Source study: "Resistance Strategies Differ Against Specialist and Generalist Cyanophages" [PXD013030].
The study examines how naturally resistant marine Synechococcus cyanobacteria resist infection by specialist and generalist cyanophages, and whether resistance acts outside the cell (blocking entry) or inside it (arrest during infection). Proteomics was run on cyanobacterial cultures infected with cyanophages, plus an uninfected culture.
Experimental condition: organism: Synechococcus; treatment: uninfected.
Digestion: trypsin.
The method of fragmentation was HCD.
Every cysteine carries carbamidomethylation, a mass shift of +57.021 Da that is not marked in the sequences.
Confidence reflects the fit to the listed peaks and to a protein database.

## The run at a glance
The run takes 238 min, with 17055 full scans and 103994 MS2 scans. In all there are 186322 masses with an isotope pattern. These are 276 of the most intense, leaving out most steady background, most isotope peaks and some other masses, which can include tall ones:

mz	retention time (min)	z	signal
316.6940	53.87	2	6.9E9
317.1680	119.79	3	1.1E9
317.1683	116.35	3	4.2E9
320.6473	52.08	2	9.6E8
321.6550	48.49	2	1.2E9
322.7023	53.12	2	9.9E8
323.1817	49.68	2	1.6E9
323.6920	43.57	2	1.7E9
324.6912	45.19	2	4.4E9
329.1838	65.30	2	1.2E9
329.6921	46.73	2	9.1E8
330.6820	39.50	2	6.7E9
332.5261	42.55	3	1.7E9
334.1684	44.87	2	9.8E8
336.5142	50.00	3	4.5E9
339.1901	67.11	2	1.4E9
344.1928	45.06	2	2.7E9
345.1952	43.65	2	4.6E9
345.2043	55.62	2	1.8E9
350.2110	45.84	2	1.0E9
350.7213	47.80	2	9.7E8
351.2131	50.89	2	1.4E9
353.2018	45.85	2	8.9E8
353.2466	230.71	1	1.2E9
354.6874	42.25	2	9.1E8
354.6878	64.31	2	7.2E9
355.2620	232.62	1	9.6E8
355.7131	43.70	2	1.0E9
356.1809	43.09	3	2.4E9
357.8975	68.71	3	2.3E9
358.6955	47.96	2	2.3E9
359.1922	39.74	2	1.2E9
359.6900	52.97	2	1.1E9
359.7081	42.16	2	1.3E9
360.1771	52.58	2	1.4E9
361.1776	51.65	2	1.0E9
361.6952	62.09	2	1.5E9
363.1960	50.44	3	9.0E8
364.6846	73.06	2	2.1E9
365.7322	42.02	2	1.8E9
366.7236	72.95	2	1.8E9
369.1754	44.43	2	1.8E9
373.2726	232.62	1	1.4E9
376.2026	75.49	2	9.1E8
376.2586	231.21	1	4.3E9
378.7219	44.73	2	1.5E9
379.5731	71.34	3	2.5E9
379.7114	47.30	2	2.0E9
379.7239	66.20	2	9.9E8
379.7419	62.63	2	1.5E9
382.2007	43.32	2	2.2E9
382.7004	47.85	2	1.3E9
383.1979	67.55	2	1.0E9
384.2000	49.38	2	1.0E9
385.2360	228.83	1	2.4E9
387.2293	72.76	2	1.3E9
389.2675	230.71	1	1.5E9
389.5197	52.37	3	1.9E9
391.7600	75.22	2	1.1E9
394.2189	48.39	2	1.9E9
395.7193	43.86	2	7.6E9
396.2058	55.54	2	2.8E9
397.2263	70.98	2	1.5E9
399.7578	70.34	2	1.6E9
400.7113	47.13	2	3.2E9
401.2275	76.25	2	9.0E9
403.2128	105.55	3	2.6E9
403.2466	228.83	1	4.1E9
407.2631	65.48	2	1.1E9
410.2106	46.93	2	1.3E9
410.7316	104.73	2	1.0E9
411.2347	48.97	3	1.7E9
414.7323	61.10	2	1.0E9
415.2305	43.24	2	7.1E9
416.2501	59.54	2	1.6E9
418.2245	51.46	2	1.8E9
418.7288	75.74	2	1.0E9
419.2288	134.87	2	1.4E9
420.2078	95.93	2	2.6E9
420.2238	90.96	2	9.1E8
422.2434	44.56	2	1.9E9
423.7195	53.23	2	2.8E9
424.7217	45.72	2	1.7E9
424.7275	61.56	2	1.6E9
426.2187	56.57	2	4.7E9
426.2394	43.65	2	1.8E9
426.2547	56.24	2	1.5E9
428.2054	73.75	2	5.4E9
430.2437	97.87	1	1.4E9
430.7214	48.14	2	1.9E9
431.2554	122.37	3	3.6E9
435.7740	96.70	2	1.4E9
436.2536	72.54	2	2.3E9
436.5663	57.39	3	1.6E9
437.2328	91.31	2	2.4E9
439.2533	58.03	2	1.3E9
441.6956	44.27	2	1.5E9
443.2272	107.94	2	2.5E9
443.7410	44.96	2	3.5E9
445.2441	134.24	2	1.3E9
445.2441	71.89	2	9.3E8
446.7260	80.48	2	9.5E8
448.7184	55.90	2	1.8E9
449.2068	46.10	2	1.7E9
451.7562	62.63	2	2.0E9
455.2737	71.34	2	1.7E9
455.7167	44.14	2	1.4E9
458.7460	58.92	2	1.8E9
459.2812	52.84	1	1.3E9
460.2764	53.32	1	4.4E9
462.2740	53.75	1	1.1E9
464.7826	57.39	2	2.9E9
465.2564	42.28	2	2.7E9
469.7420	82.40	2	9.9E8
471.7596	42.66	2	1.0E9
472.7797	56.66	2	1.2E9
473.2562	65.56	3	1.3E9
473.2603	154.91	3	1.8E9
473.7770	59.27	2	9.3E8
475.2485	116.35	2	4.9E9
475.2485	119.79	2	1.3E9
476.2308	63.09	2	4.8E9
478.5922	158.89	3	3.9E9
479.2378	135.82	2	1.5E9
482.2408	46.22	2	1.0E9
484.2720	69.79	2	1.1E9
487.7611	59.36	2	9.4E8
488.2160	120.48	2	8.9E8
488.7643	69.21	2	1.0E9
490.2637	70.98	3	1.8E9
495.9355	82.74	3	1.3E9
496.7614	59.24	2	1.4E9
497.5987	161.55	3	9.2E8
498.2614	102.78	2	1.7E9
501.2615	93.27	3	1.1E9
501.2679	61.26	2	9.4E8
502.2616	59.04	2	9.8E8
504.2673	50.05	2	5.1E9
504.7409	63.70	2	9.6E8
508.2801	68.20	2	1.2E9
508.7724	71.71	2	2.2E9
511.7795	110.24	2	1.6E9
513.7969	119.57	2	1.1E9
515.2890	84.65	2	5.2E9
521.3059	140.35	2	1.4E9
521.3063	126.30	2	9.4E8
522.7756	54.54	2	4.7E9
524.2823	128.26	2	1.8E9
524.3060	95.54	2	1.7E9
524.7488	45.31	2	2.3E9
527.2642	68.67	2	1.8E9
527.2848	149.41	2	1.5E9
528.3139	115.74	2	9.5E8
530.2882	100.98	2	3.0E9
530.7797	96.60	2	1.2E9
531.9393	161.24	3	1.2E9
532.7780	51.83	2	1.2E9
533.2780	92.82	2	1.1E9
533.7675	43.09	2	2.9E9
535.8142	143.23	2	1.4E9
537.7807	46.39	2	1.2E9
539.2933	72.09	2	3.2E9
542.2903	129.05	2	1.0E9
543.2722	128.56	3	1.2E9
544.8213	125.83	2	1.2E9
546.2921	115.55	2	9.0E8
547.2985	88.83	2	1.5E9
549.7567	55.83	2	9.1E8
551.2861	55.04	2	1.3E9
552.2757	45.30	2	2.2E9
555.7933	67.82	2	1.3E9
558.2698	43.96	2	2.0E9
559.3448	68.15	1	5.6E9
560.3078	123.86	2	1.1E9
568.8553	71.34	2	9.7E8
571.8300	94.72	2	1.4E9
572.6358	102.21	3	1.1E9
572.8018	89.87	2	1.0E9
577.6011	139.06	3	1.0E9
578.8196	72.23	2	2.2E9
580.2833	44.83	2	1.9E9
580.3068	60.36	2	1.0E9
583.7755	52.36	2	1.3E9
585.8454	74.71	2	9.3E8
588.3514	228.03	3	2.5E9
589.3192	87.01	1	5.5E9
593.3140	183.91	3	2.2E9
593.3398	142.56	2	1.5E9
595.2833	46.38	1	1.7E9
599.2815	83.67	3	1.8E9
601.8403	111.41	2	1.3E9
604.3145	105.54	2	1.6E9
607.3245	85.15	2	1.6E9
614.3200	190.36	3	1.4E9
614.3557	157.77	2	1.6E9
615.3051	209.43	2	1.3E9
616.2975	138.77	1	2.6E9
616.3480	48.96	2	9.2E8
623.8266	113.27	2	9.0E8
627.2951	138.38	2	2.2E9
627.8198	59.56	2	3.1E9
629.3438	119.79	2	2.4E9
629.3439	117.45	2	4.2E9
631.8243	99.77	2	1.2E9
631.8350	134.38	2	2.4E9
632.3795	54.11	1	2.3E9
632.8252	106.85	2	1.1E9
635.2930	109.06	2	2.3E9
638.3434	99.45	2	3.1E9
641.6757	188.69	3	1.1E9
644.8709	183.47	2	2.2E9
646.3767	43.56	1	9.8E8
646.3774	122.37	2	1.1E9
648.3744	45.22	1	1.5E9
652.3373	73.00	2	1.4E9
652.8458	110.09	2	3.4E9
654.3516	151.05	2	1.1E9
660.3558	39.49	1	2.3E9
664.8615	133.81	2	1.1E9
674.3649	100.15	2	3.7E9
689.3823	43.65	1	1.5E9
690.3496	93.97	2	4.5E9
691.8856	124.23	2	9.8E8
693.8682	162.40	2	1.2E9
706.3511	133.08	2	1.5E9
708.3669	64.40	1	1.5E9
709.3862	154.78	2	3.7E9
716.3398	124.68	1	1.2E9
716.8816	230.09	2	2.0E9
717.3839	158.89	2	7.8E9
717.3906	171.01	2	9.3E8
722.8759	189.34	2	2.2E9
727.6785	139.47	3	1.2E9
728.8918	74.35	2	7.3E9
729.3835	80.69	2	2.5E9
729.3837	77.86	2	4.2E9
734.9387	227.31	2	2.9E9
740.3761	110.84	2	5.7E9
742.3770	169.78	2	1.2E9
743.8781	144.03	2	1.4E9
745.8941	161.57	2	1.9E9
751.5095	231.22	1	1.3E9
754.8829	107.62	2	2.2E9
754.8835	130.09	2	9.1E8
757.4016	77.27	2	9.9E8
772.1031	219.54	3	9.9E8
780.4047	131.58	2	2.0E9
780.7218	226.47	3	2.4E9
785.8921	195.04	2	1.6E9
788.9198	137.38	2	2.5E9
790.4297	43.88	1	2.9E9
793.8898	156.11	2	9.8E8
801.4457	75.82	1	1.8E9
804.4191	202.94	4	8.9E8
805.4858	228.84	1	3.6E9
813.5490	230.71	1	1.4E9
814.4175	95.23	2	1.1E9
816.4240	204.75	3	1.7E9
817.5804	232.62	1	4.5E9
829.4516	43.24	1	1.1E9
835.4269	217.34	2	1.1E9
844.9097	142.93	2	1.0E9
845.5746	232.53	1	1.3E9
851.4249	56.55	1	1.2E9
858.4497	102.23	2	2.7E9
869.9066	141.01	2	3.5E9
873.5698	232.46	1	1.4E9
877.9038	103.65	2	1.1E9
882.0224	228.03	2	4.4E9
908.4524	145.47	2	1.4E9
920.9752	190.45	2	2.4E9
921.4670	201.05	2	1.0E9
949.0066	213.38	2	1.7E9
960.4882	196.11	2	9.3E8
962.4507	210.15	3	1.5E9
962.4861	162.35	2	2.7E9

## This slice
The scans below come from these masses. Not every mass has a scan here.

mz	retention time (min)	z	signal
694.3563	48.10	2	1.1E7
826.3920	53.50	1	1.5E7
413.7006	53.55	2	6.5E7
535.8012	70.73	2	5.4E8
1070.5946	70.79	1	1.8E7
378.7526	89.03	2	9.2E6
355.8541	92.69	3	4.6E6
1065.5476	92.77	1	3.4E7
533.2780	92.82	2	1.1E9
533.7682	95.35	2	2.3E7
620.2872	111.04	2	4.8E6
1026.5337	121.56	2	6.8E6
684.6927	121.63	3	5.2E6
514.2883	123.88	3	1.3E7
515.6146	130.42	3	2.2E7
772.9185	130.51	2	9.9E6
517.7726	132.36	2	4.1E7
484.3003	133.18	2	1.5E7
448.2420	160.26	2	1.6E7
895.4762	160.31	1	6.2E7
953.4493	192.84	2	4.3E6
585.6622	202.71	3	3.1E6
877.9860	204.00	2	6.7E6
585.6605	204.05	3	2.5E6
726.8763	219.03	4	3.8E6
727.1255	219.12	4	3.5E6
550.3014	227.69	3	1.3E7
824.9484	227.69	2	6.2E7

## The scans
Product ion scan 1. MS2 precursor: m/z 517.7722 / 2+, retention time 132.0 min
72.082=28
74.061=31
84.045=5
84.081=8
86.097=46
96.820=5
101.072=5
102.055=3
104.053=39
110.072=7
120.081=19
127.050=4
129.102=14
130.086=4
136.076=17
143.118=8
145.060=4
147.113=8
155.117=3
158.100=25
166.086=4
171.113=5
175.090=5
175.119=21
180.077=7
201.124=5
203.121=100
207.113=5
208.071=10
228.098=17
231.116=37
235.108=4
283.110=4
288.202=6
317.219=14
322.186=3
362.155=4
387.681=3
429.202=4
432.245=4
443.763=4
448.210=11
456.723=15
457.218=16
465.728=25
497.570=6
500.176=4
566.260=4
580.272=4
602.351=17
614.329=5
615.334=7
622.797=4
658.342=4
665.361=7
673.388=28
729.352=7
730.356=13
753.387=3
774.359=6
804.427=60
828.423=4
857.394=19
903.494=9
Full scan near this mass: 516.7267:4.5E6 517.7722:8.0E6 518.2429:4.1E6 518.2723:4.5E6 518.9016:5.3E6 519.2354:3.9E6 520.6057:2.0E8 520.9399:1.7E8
Interpreted peaks:
y(1) +K	147.113
y(3) +GI	317.219
y(4) +D	432.245
y(6) +GL	602.351
y(7) +A	673.388
y(8) +M	804.427
y(9) +V	903.494
b(2) +MV	231.116
b(3) +M	362.155
y(1)-H2O	129.102
y(1)-NH3	130.086
a(2)	203.121
int. GL-CO	143.118
int. GL	171.113
imm V	72.082
imm K-NH3	84.081
imm L/I	86.097
imm M	104.053
Putative IDs: {"MVMAGLDGIK": "99%"}

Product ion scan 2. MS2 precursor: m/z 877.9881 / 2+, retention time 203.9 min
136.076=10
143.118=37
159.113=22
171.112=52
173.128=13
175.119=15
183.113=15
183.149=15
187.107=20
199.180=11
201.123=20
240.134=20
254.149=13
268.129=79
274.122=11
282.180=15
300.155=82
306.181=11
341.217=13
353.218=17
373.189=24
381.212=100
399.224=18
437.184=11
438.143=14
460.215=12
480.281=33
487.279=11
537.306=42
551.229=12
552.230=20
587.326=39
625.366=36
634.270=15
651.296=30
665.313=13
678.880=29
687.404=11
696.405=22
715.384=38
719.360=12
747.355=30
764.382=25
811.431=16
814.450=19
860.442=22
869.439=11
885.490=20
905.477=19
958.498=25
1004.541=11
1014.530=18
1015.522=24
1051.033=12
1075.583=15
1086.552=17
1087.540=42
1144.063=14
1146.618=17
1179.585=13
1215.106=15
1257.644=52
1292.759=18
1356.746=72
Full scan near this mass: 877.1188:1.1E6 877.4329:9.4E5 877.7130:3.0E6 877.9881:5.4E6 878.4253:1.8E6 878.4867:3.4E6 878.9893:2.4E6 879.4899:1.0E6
Interpreted peaks:
y(7)	687.404
y(9) +AM(+15.99)	905.477
y(10) +V	1004.541
y(11) +A	1075.583
y(12) +A	1146.618
y(14) +PI	1356.746
y(14) 2+	678.880
b(2) +GI	171.112
b(3) +E	300.155
b(4) +V	399.224
y(14)-CH4SO	1292.759
b(4)-H2O	381.212
a(2)	143.118
int. PIA	282.180
int. PIAA	353.218
Putative IDs: {"GIEVPIAAVAM(+15.99)GAAVIEK": "90%"}

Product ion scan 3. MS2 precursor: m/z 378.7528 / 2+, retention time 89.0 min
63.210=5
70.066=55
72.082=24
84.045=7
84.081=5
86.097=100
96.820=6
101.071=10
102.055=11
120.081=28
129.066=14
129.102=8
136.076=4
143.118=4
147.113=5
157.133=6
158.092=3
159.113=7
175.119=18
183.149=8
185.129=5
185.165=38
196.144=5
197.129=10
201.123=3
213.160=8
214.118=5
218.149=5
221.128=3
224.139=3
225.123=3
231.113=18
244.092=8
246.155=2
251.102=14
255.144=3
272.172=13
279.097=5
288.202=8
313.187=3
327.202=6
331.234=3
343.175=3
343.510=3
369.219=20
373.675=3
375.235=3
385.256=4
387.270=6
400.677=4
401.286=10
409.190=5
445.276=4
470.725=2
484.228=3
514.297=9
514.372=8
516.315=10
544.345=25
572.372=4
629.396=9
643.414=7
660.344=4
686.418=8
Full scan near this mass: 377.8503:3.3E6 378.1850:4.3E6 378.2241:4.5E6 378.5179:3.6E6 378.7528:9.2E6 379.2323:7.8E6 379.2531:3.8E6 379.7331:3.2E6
Interpreted peaks:
y(1) +K	147.113
y(2) +A	218.149
y(3) +L	331.234
y(4) +N	445.276
y(5) +V	544.345
y(6) +V	643.414
b(2) +LV	213.160
y(1)-H2O	129.102
y(2)-NH3	201.123
a(2)	185.165
int. VVN	313.187
int. VNL	327.202
imm V	72.082
imm K-NH3	84.081
imm L/I	86.097
Putative IDs: {"LVVNLAK": "99%"}

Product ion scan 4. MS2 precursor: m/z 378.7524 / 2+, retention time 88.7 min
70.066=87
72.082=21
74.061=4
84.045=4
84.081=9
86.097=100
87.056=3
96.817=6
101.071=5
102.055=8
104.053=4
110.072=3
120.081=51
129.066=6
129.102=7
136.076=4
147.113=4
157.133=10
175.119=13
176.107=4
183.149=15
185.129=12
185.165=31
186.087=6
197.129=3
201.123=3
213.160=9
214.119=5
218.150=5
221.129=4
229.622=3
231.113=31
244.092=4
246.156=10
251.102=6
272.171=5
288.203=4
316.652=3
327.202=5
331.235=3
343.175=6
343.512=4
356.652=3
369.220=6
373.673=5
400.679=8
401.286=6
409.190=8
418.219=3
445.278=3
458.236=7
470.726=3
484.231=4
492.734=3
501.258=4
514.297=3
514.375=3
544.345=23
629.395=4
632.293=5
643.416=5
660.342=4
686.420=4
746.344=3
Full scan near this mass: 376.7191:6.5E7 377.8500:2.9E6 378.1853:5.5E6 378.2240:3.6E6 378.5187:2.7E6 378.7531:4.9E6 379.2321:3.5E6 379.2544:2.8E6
Same precursor as scan 3 and at about the same time. Recurring here: scan 3's b(2), y(1), y(2), y(3), y(4), y(5) and y(6).
Interpreted peaks:
y(1) +K	147.113
y(2) +A	218.150
y(3) +L	331.235
y(4) +N	445.278
y(5) +V	544.345
y(6) +V	643.416
b(2) +LV	213.160
y(1)-H2O	129.102
y(2)-NH3	201.123
a(2)	185.165
int. VNL	327.202
imm V	72.082
imm K-NH3	84.081
imm L/I	86.097
imm N	87.056
Putative IDs: {"LVVNLAK": "99%"}

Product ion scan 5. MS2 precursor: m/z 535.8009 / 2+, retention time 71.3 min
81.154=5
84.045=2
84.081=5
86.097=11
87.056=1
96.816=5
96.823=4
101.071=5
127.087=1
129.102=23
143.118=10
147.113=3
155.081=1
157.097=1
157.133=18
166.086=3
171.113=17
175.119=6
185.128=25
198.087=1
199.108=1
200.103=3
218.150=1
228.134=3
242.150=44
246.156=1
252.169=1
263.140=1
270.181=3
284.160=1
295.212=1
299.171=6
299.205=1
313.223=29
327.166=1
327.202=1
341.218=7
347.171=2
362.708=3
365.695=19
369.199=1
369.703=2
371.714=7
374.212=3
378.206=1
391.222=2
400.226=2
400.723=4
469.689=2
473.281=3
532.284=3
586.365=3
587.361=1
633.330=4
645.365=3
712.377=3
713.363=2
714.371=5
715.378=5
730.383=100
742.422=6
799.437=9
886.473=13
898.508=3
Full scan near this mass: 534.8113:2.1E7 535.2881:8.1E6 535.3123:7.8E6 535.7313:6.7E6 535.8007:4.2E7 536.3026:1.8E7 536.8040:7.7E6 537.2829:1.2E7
Interpreted peaks:
y(1) +R	175.119
y(2) +A	246.156
y(5) +QSA	532.284
y(6) +T	633.330
y(7) +P	730.383
y(7) 2+	365.695
y(9) +GV	886.473
b(2) +AL	185.128
b(3) +G	242.150
b(4) +V	341.218
y(7)-H2O	712.377
y(7)-NH3	713.363
a(2)	157.133
a(4)	313.223
int. GV-CO	129.102
int. LG-CO	143.118
int. GV	157.097
int. LG	171.113
int. PT	199.108
int. LGV	270.181
int. PTQ	327.166
imm Q-NH3	84.045
imm L/I	86.097
imm Q	101.071
Putative IDs: {"ALGVPTQSAAR": "99%"}

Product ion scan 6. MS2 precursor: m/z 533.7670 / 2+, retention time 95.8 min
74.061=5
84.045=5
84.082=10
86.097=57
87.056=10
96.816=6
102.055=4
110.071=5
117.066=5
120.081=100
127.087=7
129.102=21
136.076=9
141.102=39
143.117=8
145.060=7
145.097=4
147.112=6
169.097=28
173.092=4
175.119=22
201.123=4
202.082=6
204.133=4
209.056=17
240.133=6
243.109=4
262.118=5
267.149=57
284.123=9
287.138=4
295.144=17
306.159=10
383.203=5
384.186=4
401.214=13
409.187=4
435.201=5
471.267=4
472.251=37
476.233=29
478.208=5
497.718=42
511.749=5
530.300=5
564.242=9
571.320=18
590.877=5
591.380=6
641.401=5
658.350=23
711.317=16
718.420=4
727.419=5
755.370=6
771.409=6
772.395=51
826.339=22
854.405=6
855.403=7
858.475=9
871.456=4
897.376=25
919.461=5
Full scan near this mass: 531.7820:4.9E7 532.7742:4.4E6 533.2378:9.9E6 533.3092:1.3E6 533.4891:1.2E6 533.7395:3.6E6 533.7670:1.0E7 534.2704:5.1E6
Interpreted peaks:
y(1) +R	175.119
y(3) +PQ(+0.98)	401.214
y(4) +A	472.251
y(5) +V	571.320
y(6) +S	658.350
y(7) +N	772.395
y(8) +F	919.461
b(2) +FF	295.144
b(3) +N	409.187
y(2)-NH3	287.138
y(3)-H2O	383.203
y(3)-NH3	384.186
y(7)-NH3	755.370
b(4)-H2O	478.208
a(2)	267.149
int. AP-CO	141.102
int. AP	169.097
int. NS	202.082
int. FN	262.118
imm N	87.056
imm F	120.081
Putative IDs: {"FFNSVAPQ(+0.98)R": "98%"}

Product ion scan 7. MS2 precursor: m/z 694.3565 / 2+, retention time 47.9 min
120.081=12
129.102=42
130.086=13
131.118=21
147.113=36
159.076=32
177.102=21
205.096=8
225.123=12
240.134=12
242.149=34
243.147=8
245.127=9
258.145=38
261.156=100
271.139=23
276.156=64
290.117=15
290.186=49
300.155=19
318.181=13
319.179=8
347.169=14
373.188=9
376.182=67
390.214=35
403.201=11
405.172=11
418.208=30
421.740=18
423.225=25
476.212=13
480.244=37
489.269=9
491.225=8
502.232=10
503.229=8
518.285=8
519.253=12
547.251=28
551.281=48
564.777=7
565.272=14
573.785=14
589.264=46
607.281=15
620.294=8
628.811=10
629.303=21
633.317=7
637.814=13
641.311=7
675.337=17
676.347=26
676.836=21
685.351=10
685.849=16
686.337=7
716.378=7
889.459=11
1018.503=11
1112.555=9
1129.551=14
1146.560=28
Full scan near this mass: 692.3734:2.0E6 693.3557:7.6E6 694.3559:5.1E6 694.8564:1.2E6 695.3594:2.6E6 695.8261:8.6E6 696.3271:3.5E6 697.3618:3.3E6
Interpreted peaks:
y(1) +K	147.113
y(2) +E	276.156
y(4) +LE	518.285
y(7) +NKE	889.459
y(8) +E	1018.503
y(9) +Q	1146.560
y(9) 2+	573.785
y(10) 2+ +Q	637.814
b(2) +LQ	242.149
b(9)	1112.555
y(1)-H2O	129.102
y(1)-NH3	130.086
y(2)-H2O	258.145
y(9)-H2O 2+	564.777
y(9)-NH3 2+	565.272
y(10)-H2O 2+	628.811
b(2)-NH3	225.123
prec-H2O 2+	685.351
prec-NH3 2+	685.849
Putative IDs: {"LQQENKELEEK": "99%"}

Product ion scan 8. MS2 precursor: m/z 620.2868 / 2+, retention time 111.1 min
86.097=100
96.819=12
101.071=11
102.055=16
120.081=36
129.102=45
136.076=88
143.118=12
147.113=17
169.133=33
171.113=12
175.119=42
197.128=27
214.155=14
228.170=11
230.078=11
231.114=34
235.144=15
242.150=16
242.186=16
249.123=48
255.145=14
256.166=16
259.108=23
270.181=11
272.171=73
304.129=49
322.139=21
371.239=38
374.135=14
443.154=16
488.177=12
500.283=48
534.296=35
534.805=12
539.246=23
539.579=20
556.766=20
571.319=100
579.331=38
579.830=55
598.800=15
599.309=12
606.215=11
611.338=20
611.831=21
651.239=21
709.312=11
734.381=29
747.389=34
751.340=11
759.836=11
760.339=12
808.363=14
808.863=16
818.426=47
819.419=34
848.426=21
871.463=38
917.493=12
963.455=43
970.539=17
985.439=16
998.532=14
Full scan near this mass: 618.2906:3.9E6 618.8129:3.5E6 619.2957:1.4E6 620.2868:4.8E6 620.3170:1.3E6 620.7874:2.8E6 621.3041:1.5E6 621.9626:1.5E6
Interpreted peaks:
y(1) +R	175.119
y(2) +P	272.171
y(3) +V	371.239
y(4) +E	500.283
y(5) +A	571.319
y(6) +Y	734.381
y(7) +N	848.426
y(8) +D	963.455
y(2)-NH3	255.145
b(2)-H2O	259.108
b(3)-H2O	374.135
b(4)-H2O	488.177
b(5)-H2O	651.239
a(1)	102.055
a(2)	249.123
imm F	120.081
imm Y	136.076
Putative IDs: {"EFDNYAEVPR": "99%"}

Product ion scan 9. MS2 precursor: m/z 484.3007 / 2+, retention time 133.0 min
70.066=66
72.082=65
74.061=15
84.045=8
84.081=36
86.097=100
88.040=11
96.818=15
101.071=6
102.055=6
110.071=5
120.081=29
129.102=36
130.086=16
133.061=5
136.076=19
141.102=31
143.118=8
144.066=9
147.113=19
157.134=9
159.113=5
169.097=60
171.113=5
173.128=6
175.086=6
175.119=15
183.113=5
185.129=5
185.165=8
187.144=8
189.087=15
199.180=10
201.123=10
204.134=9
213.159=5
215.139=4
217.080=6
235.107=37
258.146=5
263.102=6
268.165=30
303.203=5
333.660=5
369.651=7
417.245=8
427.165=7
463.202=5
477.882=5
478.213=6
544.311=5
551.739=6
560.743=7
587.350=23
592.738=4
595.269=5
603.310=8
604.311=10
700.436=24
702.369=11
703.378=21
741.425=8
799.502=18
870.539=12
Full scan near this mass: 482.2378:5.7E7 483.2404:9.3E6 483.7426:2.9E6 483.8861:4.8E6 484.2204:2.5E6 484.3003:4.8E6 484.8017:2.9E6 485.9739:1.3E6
Interpreted peaks:
y(1) +K	147.113
y(2) +G	204.134
y(3) +V	303.203
y(4) +N	417.245
y(6) +GI	587.350
y(7) +L	700.436
y(8) +V	799.502
y(9) +A	870.539
b(2) +PA	169.097
b(3) +V	268.165
y(1)-H2O	129.102
y(1)-NH3	130.086
a(2)	141.102
int. AV-CO	143.118
int. AV	171.113
int. VL-CO	185.165
int. VL	213.159
imm P	70.066
imm V	72.082
imm K-NH3	84.081
imm L/I	86.097
Putative IDs: {"PAVLGINVGK": "99%"}

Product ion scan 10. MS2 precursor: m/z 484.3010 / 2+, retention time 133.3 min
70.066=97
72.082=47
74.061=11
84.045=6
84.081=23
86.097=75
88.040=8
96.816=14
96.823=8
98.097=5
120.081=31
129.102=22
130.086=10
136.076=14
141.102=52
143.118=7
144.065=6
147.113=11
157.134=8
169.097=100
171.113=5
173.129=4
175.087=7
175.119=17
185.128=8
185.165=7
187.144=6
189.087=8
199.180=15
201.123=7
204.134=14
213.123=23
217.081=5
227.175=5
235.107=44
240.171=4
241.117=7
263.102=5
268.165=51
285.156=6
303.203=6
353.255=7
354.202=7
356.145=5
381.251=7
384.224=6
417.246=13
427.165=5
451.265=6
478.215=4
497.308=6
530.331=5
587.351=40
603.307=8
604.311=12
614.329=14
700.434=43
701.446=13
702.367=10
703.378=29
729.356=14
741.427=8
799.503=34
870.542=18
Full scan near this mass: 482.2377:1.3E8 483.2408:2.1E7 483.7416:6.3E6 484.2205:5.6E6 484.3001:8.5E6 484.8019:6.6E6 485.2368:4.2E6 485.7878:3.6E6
Same precursor as scan 9 and at about the same time. Recurring here: that scan's y(1), y(2), y(3), y(4), y(6), y(7), y(8) and y(9).
Interpreted peaks:
y(1) +K	147.113
y(2) +G	204.134
y(3) +V	303.203
y(4) +N	417.246
y(5) +I	530.331
y(6) +G	587.351
y(7) +L	700.434
y(8) +V	799.503
y(9) +A	870.542
b(2) +PA	169.097
b(3) +V	268.165
b(4) +L	381.251
y(1)-H2O	129.102
y(1)-NH3	130.086
a(2)	141.102
a(3)	240.171
a(4)	353.255
int. AV-CO	143.118
int. AV	171.113
int. GIN	285.156
int. GINV	384.224
imm P	70.066
imm V	72.082
imm K-NH3	84.081
imm L/I	86.097
Putative IDs: {"PAVLGINVGK": "99%"}

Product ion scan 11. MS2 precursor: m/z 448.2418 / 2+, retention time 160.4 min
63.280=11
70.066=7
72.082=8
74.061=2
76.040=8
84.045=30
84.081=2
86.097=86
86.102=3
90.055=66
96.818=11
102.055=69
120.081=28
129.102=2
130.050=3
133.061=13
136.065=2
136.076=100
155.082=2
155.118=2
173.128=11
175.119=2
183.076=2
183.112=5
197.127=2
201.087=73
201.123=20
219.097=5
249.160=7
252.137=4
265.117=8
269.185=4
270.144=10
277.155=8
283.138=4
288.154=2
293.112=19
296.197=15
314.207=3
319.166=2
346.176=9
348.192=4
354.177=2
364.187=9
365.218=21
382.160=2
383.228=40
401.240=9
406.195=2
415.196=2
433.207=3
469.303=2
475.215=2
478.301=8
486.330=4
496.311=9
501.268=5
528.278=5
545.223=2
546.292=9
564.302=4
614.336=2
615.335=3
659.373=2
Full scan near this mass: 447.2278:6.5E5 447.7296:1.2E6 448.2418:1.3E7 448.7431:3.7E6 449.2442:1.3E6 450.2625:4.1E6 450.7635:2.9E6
Interpreted peaks:
y(1) +A	90.055
y(2) +E	219.097
y(3) +Y	382.160
b(2) +LS	201.123
b(3) +I	314.207
b(4) +S	401.240
y(2)-H2O	201.087
b(2)-H2O	183.112
b(3)-H2O	296.197
b(4)-H2O	383.228
b(5)-H2O	496.311
b(6)-H2O	659.373
a(2)	173.128
int. LY-CO	249.160
int. YE-CO	265.117
int. SIS-H2O	270.144
int. LY	277.155
int. SIS	288.154
int. YE	293.112
int. SLY-H2O	346.176
int. SLY	364.187
int. LYE	406.195
imm E-H2O	84.045
imm L/I	86.097
imm E	102.055
imm Y	136.076
Putative IDs: {"LSISLYEA": "85%"}

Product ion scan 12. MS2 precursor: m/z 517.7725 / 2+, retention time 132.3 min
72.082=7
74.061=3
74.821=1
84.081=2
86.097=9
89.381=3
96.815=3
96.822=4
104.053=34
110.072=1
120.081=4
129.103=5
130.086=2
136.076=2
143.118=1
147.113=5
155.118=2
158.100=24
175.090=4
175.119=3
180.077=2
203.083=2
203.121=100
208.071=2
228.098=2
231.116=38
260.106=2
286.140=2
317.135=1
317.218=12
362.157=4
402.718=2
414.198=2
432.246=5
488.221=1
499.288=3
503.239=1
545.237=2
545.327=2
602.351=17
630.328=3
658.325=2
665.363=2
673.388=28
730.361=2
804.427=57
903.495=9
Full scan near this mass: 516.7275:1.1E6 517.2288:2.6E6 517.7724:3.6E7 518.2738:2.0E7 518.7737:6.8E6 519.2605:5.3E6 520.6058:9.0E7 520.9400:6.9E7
Same precursor as scan 1 and at about the same time. The peaks in common include scan 1's b(3), y(1), y(3), y(4), y(6), y(7), y(8) and y(9).
Interpreted peaks:
y(1) +K	147.113
y(3) +GI	317.218
y(4) +D	432.246
y(5) +L	545.327
y(6) +G	602.351
y(7) +A	673.388
y(8) +M	804.427
y(8) 2+	402.718
y(9) +V	903.495
b(2) +MV	231.116
b(3) +M	362.157
y(1)-H2O	129.103
y(1)-NH3	130.086
a(2)	203.121
int. MA-CO	175.090
int. MA	203.083
int. MAG	260.106
int. GLD	286.140
imm V	72.082
imm K-NH3	84.081
imm L/I	86.097
imm M	104.053
Putative IDs: {"MVMAGLDGIK": "99%"}

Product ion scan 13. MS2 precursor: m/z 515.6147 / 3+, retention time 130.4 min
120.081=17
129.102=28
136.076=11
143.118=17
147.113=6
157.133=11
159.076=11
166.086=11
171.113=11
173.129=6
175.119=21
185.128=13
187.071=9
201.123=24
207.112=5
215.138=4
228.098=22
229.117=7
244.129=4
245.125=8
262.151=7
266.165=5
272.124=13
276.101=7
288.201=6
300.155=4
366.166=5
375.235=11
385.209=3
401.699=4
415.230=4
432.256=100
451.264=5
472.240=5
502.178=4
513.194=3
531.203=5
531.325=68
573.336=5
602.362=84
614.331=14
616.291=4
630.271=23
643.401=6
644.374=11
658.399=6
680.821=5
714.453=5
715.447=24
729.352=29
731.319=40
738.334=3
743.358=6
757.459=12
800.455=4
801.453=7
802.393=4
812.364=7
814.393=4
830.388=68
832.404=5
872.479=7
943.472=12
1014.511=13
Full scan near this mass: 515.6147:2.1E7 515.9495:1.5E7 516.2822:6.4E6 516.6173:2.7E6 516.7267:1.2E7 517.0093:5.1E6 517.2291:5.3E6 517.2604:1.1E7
Interpreted peaks:
y(1) +R	175.119
y(2) +S	262.151
y(3) +L	375.235
y(4) +G	432.256
y(5) +V	531.325
y(5) 2+	266.165
y(6) +A	602.362
y(7) +L	715.447
b(2) +SL	201.123
b(6)	616.291
b(7) +D	731.319
b(7) 2+	366.166
b(8) +V	830.388
b(9) +L	943.472
b(9) 2+	472.240
b(10) +A	1014.511
y(2)-NH3	245.125
y(4)-NH3	415.230
a(2)	173.129
a(8)	802.393
int. AV-CO	143.118
int. LA-CO	157.133
int. AV	171.113
int. LA	185.128
Putative IDs: {"SLKGDDDVLAVGLSR": "99%"}

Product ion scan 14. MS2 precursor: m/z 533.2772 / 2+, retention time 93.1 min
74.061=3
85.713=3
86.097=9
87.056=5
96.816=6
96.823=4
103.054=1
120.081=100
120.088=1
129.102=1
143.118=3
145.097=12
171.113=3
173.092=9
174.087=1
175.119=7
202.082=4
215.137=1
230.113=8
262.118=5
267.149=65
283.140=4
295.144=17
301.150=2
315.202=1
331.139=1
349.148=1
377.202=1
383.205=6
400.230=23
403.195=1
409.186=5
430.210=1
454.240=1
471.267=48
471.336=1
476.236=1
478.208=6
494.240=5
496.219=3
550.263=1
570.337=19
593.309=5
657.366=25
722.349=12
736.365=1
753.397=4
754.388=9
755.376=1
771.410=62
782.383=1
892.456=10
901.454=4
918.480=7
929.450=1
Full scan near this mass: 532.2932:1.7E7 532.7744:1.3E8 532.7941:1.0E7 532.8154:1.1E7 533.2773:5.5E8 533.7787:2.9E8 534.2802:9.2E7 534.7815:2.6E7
Compared with scan 6, the neutral mass is about 0.98 Da lighter. Shared peaks include scan 6's b(2), b(3) and y(1). Moved by the same mass: that scan's y(3) to 400.230, y(4) to 471.267, y(5) to 570.337, y(6) to 657.366, y(7) to 771.410.
Interpreted peaks:
y(1) +R	175.119
y(3) +PQ	400.230
y(4) +A	471.267
y(5) +V	570.337
y(6) +S	657.366
y(7) +N	771.410
y(8) +F	918.480
b(2) +FF	295.144
b(3) +N	409.186
b(4) +S	496.219
y(3)-NH3	383.205
y(4)-NH3	454.240
y(7)-H2O	753.397
y(7)-NH3	754.388
y(7)-H2O 2+	377.202
y(8)-NH3	901.454
b(4)-H2O	478.208
a(2)	267.149
int. VA-CO	143.118
int. VA	171.113
int. NS-CO	174.087
int. NS	202.082
int. FN	262.118
int. NSV-H2O	283.140
int. NSV	301.150
int. FNS-H2O	331.139
int. FNS	349.148
imm N	87.056
imm F	120.081
Putative IDs: {"FFNSVAPQR": "99%"}

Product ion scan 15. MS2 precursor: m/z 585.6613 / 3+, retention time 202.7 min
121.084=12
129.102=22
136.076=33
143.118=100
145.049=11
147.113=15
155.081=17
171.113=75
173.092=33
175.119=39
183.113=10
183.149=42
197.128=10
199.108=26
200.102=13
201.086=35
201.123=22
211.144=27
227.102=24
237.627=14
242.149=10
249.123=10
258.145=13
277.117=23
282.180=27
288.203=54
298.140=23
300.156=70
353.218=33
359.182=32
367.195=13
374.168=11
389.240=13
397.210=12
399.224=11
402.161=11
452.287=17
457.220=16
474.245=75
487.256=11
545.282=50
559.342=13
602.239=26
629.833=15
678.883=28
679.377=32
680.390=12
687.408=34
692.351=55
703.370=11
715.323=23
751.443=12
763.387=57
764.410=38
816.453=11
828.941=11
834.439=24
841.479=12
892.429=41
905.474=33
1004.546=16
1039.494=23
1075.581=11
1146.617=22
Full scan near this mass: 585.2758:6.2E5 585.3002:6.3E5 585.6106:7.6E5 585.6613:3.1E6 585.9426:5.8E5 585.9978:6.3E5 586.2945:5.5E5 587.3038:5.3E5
The same neutral mass as scan 2, at another charge. Shared peaks include scan 2's b(3), b(4), y(7), y(9), y(10), y(11), y(12) and y(14) 2+.
Interpreted peaks:
y(1) +K	147.113
y(3) +IE	389.240
y(5) +AV	559.342
y(7) +GA	687.408
y(8) +M(+15.99)	834.439
y(9) +A	905.474
y(10) +V	1004.546
y(11) +A	1075.581
y(12) +A	1146.617
y(14) 2+ +PI	678.883
b(2) +GI	171.113
b(3) +E	300.156
b(4) +V	399.224
b(7) +PIA	680.390
b(8) +A	751.443
y(1)-H2O	129.102
y(2)-H2O	258.145
y(9)-CH4SO	841.479
a(2)	143.118
int. GAA	200.102
int. AAV	242.149
int. PIA	282.180
int. PIAA	353.218
int. PIAAV	452.287
Putative IDs: {"GIEVPIAAVAM(+15.99)GAAVIEK": "99%"}

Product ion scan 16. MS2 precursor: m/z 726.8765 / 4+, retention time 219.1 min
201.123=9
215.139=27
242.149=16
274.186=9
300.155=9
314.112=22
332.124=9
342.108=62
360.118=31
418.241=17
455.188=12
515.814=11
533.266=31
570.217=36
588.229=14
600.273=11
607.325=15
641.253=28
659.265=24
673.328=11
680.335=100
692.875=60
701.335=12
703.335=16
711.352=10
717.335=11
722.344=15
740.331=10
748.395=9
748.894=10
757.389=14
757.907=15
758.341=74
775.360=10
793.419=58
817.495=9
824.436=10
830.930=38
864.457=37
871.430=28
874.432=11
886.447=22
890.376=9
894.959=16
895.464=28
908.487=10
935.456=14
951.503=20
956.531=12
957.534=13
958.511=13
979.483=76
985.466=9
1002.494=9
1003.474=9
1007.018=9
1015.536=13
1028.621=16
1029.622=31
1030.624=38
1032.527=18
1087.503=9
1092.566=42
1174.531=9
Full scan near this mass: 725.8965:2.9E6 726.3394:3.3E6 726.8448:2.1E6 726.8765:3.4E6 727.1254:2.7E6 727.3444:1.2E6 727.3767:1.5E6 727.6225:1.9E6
Interpreted peaks:
y(6)	711.352
y(7) +I	824.436
y(8) +A	895.464
y(9) +H	1032.527
y(13) 2+	692.875
y(14) 2+ +E	757.389
y(15) 2+ +F	830.930
y(16) 2+ +Q	894.959
y(17) 2+ +L	951.503
y(18) 2+ +Q	1015.536
y(20) 3+ +NV	748.395
b(2) +TL	215.139
b(7)	775.360
b(8) +V	874.432
b(9) +Q	1002.494
y(16)-NH3 2+	886.447
y(18)-NH3 2+	1007.018
b(7)-NH3	758.341
b(9)-NH3	985.466
Putative IDs: {"TLLSMDNVQLQFEPAAIHAIAQEAHR with an M+1 precursor": "99%"}

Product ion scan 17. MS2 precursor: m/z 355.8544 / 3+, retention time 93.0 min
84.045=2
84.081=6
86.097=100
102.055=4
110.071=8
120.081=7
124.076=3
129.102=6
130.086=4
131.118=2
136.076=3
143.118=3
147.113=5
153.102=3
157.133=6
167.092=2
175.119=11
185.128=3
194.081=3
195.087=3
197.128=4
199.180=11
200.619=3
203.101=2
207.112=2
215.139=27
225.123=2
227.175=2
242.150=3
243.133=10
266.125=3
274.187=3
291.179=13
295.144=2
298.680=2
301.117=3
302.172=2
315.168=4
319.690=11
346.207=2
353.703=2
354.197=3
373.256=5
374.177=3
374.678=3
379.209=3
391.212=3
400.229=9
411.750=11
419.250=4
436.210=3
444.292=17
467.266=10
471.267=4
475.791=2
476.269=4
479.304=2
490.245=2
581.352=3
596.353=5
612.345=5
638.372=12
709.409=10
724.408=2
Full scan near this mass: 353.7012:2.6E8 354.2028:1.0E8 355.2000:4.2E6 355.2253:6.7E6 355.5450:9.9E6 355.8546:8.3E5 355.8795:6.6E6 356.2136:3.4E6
Same neutral mass as scan 14, in a different charge state and at about the same time. Shared peaks include scan 14's b(2), y(1), y(3) and y(4).
Interpreted peaks:
y(1) +R	175.119
y(3) +PQ	400.229
y(3) 2+	200.619
y(4) +A	471.267
b(2) +FF	295.144
imm Q-NH3	84.045
imm F	120.081
Putative IDs: {"FFNSVAPQR": "90%"}
Probably mixed in: LELAGHAVVR, charge 3, m/z 355.55; its peaks: b(2) 243.133, y(2) 274.187, y(3) 373.256, y(4) 444.292, y(5) 581.352, y(6) 638.372, y(7) 709.409

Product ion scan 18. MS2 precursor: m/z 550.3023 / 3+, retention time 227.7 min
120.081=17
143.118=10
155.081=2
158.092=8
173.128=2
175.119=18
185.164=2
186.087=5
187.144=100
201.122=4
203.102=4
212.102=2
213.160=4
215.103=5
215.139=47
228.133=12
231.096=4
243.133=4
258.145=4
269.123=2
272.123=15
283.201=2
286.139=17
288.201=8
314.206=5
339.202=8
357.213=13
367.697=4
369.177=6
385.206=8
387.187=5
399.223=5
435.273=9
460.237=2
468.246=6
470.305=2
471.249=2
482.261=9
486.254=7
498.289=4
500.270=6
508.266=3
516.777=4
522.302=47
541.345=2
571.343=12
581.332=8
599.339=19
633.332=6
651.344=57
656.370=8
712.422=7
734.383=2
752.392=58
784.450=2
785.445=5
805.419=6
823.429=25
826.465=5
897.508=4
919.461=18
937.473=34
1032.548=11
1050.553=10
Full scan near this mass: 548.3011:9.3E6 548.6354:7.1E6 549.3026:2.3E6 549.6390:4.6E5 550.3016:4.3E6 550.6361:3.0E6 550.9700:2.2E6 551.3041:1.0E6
Interpreted peaks:
y(1) +R	175.119
y(2) +L	288.201
y(3) +F	435.273
y(4) +S	522.302
y(5) +E	651.344
y(6) +T	752.392
y(7) +A	823.429
y(8) +N	937.473
y(9) +I	1050.553
b(2) +TL	215.139
b(3) +V	314.206
b(5) +DG	486.254
b(6) +I	599.339
b(7) +I	712.422
b(8) +N	826.465
b(9) +A	897.508
y(1)-NH3	158.092
y(5)-H2O	633.332
y(6)-H2O	734.383
y(6)-H2O 2+	367.697
y(7)-H2O	805.419
y(8)-H2O	919.461
y(8)-H2O 2+	460.237
y(9)-H2O	1032.548
y(9)-H2O 2+	516.777
b(5)-H2O	468.246
b(6)-H2O	581.332
a(2)	187.144
a(6)	571.343
int. LV-CO	185.164
int. NA	186.087
int. TE-CO	203.102
int. LV	213.160
int. VD	215.103
int. IN	228.133
int. TE	231.096
int. VDG	272.123
int. DGI	286.139
int. LVDG	385.206
int. DGII	399.223
imm F	120.081
Putative IDs: {"TLVDGIINATESFLR": "99%"}

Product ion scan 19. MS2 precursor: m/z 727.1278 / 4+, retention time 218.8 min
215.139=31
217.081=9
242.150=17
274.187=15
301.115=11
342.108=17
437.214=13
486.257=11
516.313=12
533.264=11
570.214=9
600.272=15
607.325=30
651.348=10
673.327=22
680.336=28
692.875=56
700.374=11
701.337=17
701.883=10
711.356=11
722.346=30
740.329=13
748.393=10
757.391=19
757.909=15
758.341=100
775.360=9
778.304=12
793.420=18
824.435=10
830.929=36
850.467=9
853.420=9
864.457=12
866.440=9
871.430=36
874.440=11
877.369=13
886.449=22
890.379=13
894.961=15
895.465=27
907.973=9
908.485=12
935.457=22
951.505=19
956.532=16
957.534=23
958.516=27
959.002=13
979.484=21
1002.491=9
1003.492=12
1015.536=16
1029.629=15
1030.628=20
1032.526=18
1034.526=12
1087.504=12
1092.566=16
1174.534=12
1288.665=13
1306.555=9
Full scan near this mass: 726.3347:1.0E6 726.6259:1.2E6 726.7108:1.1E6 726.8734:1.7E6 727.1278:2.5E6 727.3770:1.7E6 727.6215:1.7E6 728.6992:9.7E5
Interpreted peaks:
y(6)	711.356
y(7) +I	824.435
y(8) +A	895.465
y(9) +H	1032.526
y(13) 2+	692.875
y(14) 2+ +E	757.391
y(15) 2+ +F	830.929
y(16) 2+ +Q	894.961
y(17) 2+ +L	951.505
y(18) 2+ +Q	1015.536
y(20) 3+ +NV	748.393
b(2) +TL	215.139
b(7)	775.360
b(8) +V	874.440
b(9) +Q	1002.491
y(16)-NH3 2+	886.449
b(7)-NH3	758.341
b(9) isotope	1003.492
Putative IDs: {"TLLSMDNVQLQFEPAAIHAIAQEAHR with an M+2 precursor": "99%"}

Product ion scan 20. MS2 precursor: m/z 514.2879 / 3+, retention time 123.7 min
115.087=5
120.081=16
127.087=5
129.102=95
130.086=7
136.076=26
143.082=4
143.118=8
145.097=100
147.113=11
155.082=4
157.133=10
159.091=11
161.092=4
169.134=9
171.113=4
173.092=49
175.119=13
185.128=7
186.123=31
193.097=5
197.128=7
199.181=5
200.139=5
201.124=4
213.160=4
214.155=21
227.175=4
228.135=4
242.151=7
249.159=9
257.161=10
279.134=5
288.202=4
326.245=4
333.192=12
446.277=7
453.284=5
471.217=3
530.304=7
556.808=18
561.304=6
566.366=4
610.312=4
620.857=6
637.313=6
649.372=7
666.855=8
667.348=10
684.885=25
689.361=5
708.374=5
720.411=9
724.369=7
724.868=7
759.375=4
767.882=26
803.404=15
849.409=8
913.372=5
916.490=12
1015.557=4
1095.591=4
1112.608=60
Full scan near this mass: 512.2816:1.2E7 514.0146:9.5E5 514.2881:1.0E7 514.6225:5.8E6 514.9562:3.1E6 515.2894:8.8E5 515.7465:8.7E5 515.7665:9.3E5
Interpreted peaks:
y(1) +K	147.113
y(2) +W	333.192
y(3) +L	446.277
y(4) +D	561.304
y(5) +Q	689.361
y(6) +N	803.404
y(7) +L	916.490
y(8) +V	1015.557
y(9) +P	1112.608
y(9) 2+	556.808
y(10) 2+ +K	620.857
y(11) 2+ +G	649.372
y(12) 2+ +A	684.885
y(13) 2+ +A	720.411
b(2) +TA	173.092
y(1)-H2O	129.102
y(1)-NH3	130.086
b(2)-H2O	155.082
a(2)	145.097
int. AA-CO	115.087
int. AA	143.082
int. PV-CO	169.134
int. GK	186.123
int. PV	197.128
int. LN-CO	200.139
int. VL	213.160
int. LN	228.135
int. AGK	257.161
int. LNQD	471.217
imm W	159.091
Putative IDs: {"TAAGKPVLNQDLWK": "99%"}

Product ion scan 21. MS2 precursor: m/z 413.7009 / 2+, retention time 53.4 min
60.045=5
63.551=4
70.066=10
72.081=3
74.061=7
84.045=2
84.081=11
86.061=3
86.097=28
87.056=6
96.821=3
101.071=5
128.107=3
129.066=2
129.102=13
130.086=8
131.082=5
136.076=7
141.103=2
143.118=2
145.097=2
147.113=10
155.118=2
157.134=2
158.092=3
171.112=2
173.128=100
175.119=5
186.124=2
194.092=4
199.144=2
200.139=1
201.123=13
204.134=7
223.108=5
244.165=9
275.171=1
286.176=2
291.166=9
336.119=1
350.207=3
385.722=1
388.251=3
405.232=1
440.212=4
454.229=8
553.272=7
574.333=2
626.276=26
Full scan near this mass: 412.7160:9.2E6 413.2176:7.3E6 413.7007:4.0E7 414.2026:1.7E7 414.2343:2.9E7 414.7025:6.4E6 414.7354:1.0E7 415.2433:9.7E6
Interpreted peaks:
y(1) +K	147.113
y(2) +G	204.134
y(3) +S	291.166
y(4) +Y	454.229
y(6) +GD	626.276
b(2) +SL	201.123
y(1)-H2O	129.102
y(1)-NH3	130.086
y(2)-H2O	186.124
a(1)	60.045
a(2)	173.128
int. LG-CO	143.118
int. LG	171.112
int. GDY	336.119
imm K-NH3	84.081
imm L/I	86.097
imm Y	136.076
Putative IDs: {"SLGDYSGK": "99%"}

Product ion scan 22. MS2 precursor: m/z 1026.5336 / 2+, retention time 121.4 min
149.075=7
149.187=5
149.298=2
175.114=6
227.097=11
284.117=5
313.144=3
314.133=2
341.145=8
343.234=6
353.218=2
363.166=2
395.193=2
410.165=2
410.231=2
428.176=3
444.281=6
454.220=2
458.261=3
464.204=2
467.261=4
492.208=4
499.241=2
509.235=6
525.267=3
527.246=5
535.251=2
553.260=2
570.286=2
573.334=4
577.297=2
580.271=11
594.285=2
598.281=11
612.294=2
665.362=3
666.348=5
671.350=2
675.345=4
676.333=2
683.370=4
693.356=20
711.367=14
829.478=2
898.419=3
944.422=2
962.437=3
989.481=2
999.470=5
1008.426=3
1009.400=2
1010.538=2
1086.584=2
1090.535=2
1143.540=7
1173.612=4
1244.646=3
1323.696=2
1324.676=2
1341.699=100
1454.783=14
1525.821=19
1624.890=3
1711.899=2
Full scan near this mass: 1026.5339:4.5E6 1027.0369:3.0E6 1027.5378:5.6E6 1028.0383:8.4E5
Interpreted peaks:
y(3) +PVK	343.234
y(4) +T	444.281
y(8)	829.478
y(10) +EQ	1086.584
y(11) +S	1173.612
y(12) +A	1244.646
y(13) +P	1341.699
y(13) 2+	671.350
y(14) +L	1454.783
y(15) +A	1525.821
y(16) +V	1624.890
b(4)	341.145
b(5) +S	428.176
b(6) +V	527.246
b(7) +A	598.281
b(8) +L	711.367
y(13)-H2O	1323.696
y(13)-NH3	1324.676
b(5)-H2O	410.165
b(6)-H2O	509.235
b(7)-H2O	580.271
b(8)-H2O	693.356
a(7)	570.286
a(8)	683.370
int. PES	314.133
int. ALPA	353.218
Putative IDs: {"GGPESVALPASEQSQAVTPVK": "99%"}

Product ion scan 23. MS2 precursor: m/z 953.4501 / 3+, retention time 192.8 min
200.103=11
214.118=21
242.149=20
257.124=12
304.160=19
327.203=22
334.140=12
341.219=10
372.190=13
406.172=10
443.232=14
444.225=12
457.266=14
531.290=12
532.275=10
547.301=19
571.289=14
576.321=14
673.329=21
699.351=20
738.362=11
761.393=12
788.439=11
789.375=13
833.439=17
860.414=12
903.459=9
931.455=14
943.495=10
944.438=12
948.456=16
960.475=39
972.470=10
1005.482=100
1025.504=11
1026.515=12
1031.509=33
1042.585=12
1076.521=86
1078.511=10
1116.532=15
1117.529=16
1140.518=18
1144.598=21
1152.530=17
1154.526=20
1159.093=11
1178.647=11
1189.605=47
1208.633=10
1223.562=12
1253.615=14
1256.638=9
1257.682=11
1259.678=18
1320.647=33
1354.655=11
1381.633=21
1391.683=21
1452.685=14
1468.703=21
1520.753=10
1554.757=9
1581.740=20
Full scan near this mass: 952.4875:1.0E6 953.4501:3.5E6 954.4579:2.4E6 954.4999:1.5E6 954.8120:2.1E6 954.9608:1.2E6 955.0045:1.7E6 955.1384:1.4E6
Interpreted peaks: none made
Putative IDs: unidentified

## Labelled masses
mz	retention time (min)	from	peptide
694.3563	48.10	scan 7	LQQENKELEEK
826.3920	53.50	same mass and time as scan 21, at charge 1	SLGDYSGK
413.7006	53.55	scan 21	SLGDYSGK
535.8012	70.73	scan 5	ALGVPTQSAAR
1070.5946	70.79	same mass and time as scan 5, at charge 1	ALGVPTQSAAR
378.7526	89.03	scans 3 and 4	LVVNLAK
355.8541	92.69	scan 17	FFNSVAPQR
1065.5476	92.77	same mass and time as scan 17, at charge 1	FFNSVAPQR
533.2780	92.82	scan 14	FFNSVAPQR
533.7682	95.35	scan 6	FFNSVAPQ(+0.98)R
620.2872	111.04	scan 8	EFDNYAEVPR
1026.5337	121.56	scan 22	GGPESVALPASEQSQAVTPVK
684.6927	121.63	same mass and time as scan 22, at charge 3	GGPESVALPASEQSQAVTPVK
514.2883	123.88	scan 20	TAAGKPVLNQDLWK
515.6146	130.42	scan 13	SLKGDDDVLAVGLSR
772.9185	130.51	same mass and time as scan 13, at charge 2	SLKGDDDVLAVGLSR
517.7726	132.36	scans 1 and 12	MVMAGLDGIK
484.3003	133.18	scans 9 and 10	PAVLGINVGK
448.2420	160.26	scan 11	LSISLYEA
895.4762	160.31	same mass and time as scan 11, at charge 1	LSISLYEA
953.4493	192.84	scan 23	not assigned
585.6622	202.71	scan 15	GIEVPIAAVAM(+15.99)GAAVIEK
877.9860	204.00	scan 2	GIEVPIAAVAM(+15.99)GAAVIEK
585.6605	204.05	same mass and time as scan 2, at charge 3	GIEVPIAAVAM(+15.99)GAAVIEK
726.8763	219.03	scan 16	TLLSMDNVQLQFEPAAIHAIAQEAHR with an M+1 precursor
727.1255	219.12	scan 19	TLLSMDNVQLQFEPAAIHAIAQEAHR with an M+2 precursor
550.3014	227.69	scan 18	TLVDGIINATESFLR
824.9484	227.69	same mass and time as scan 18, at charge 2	TLVDGIINATESFLR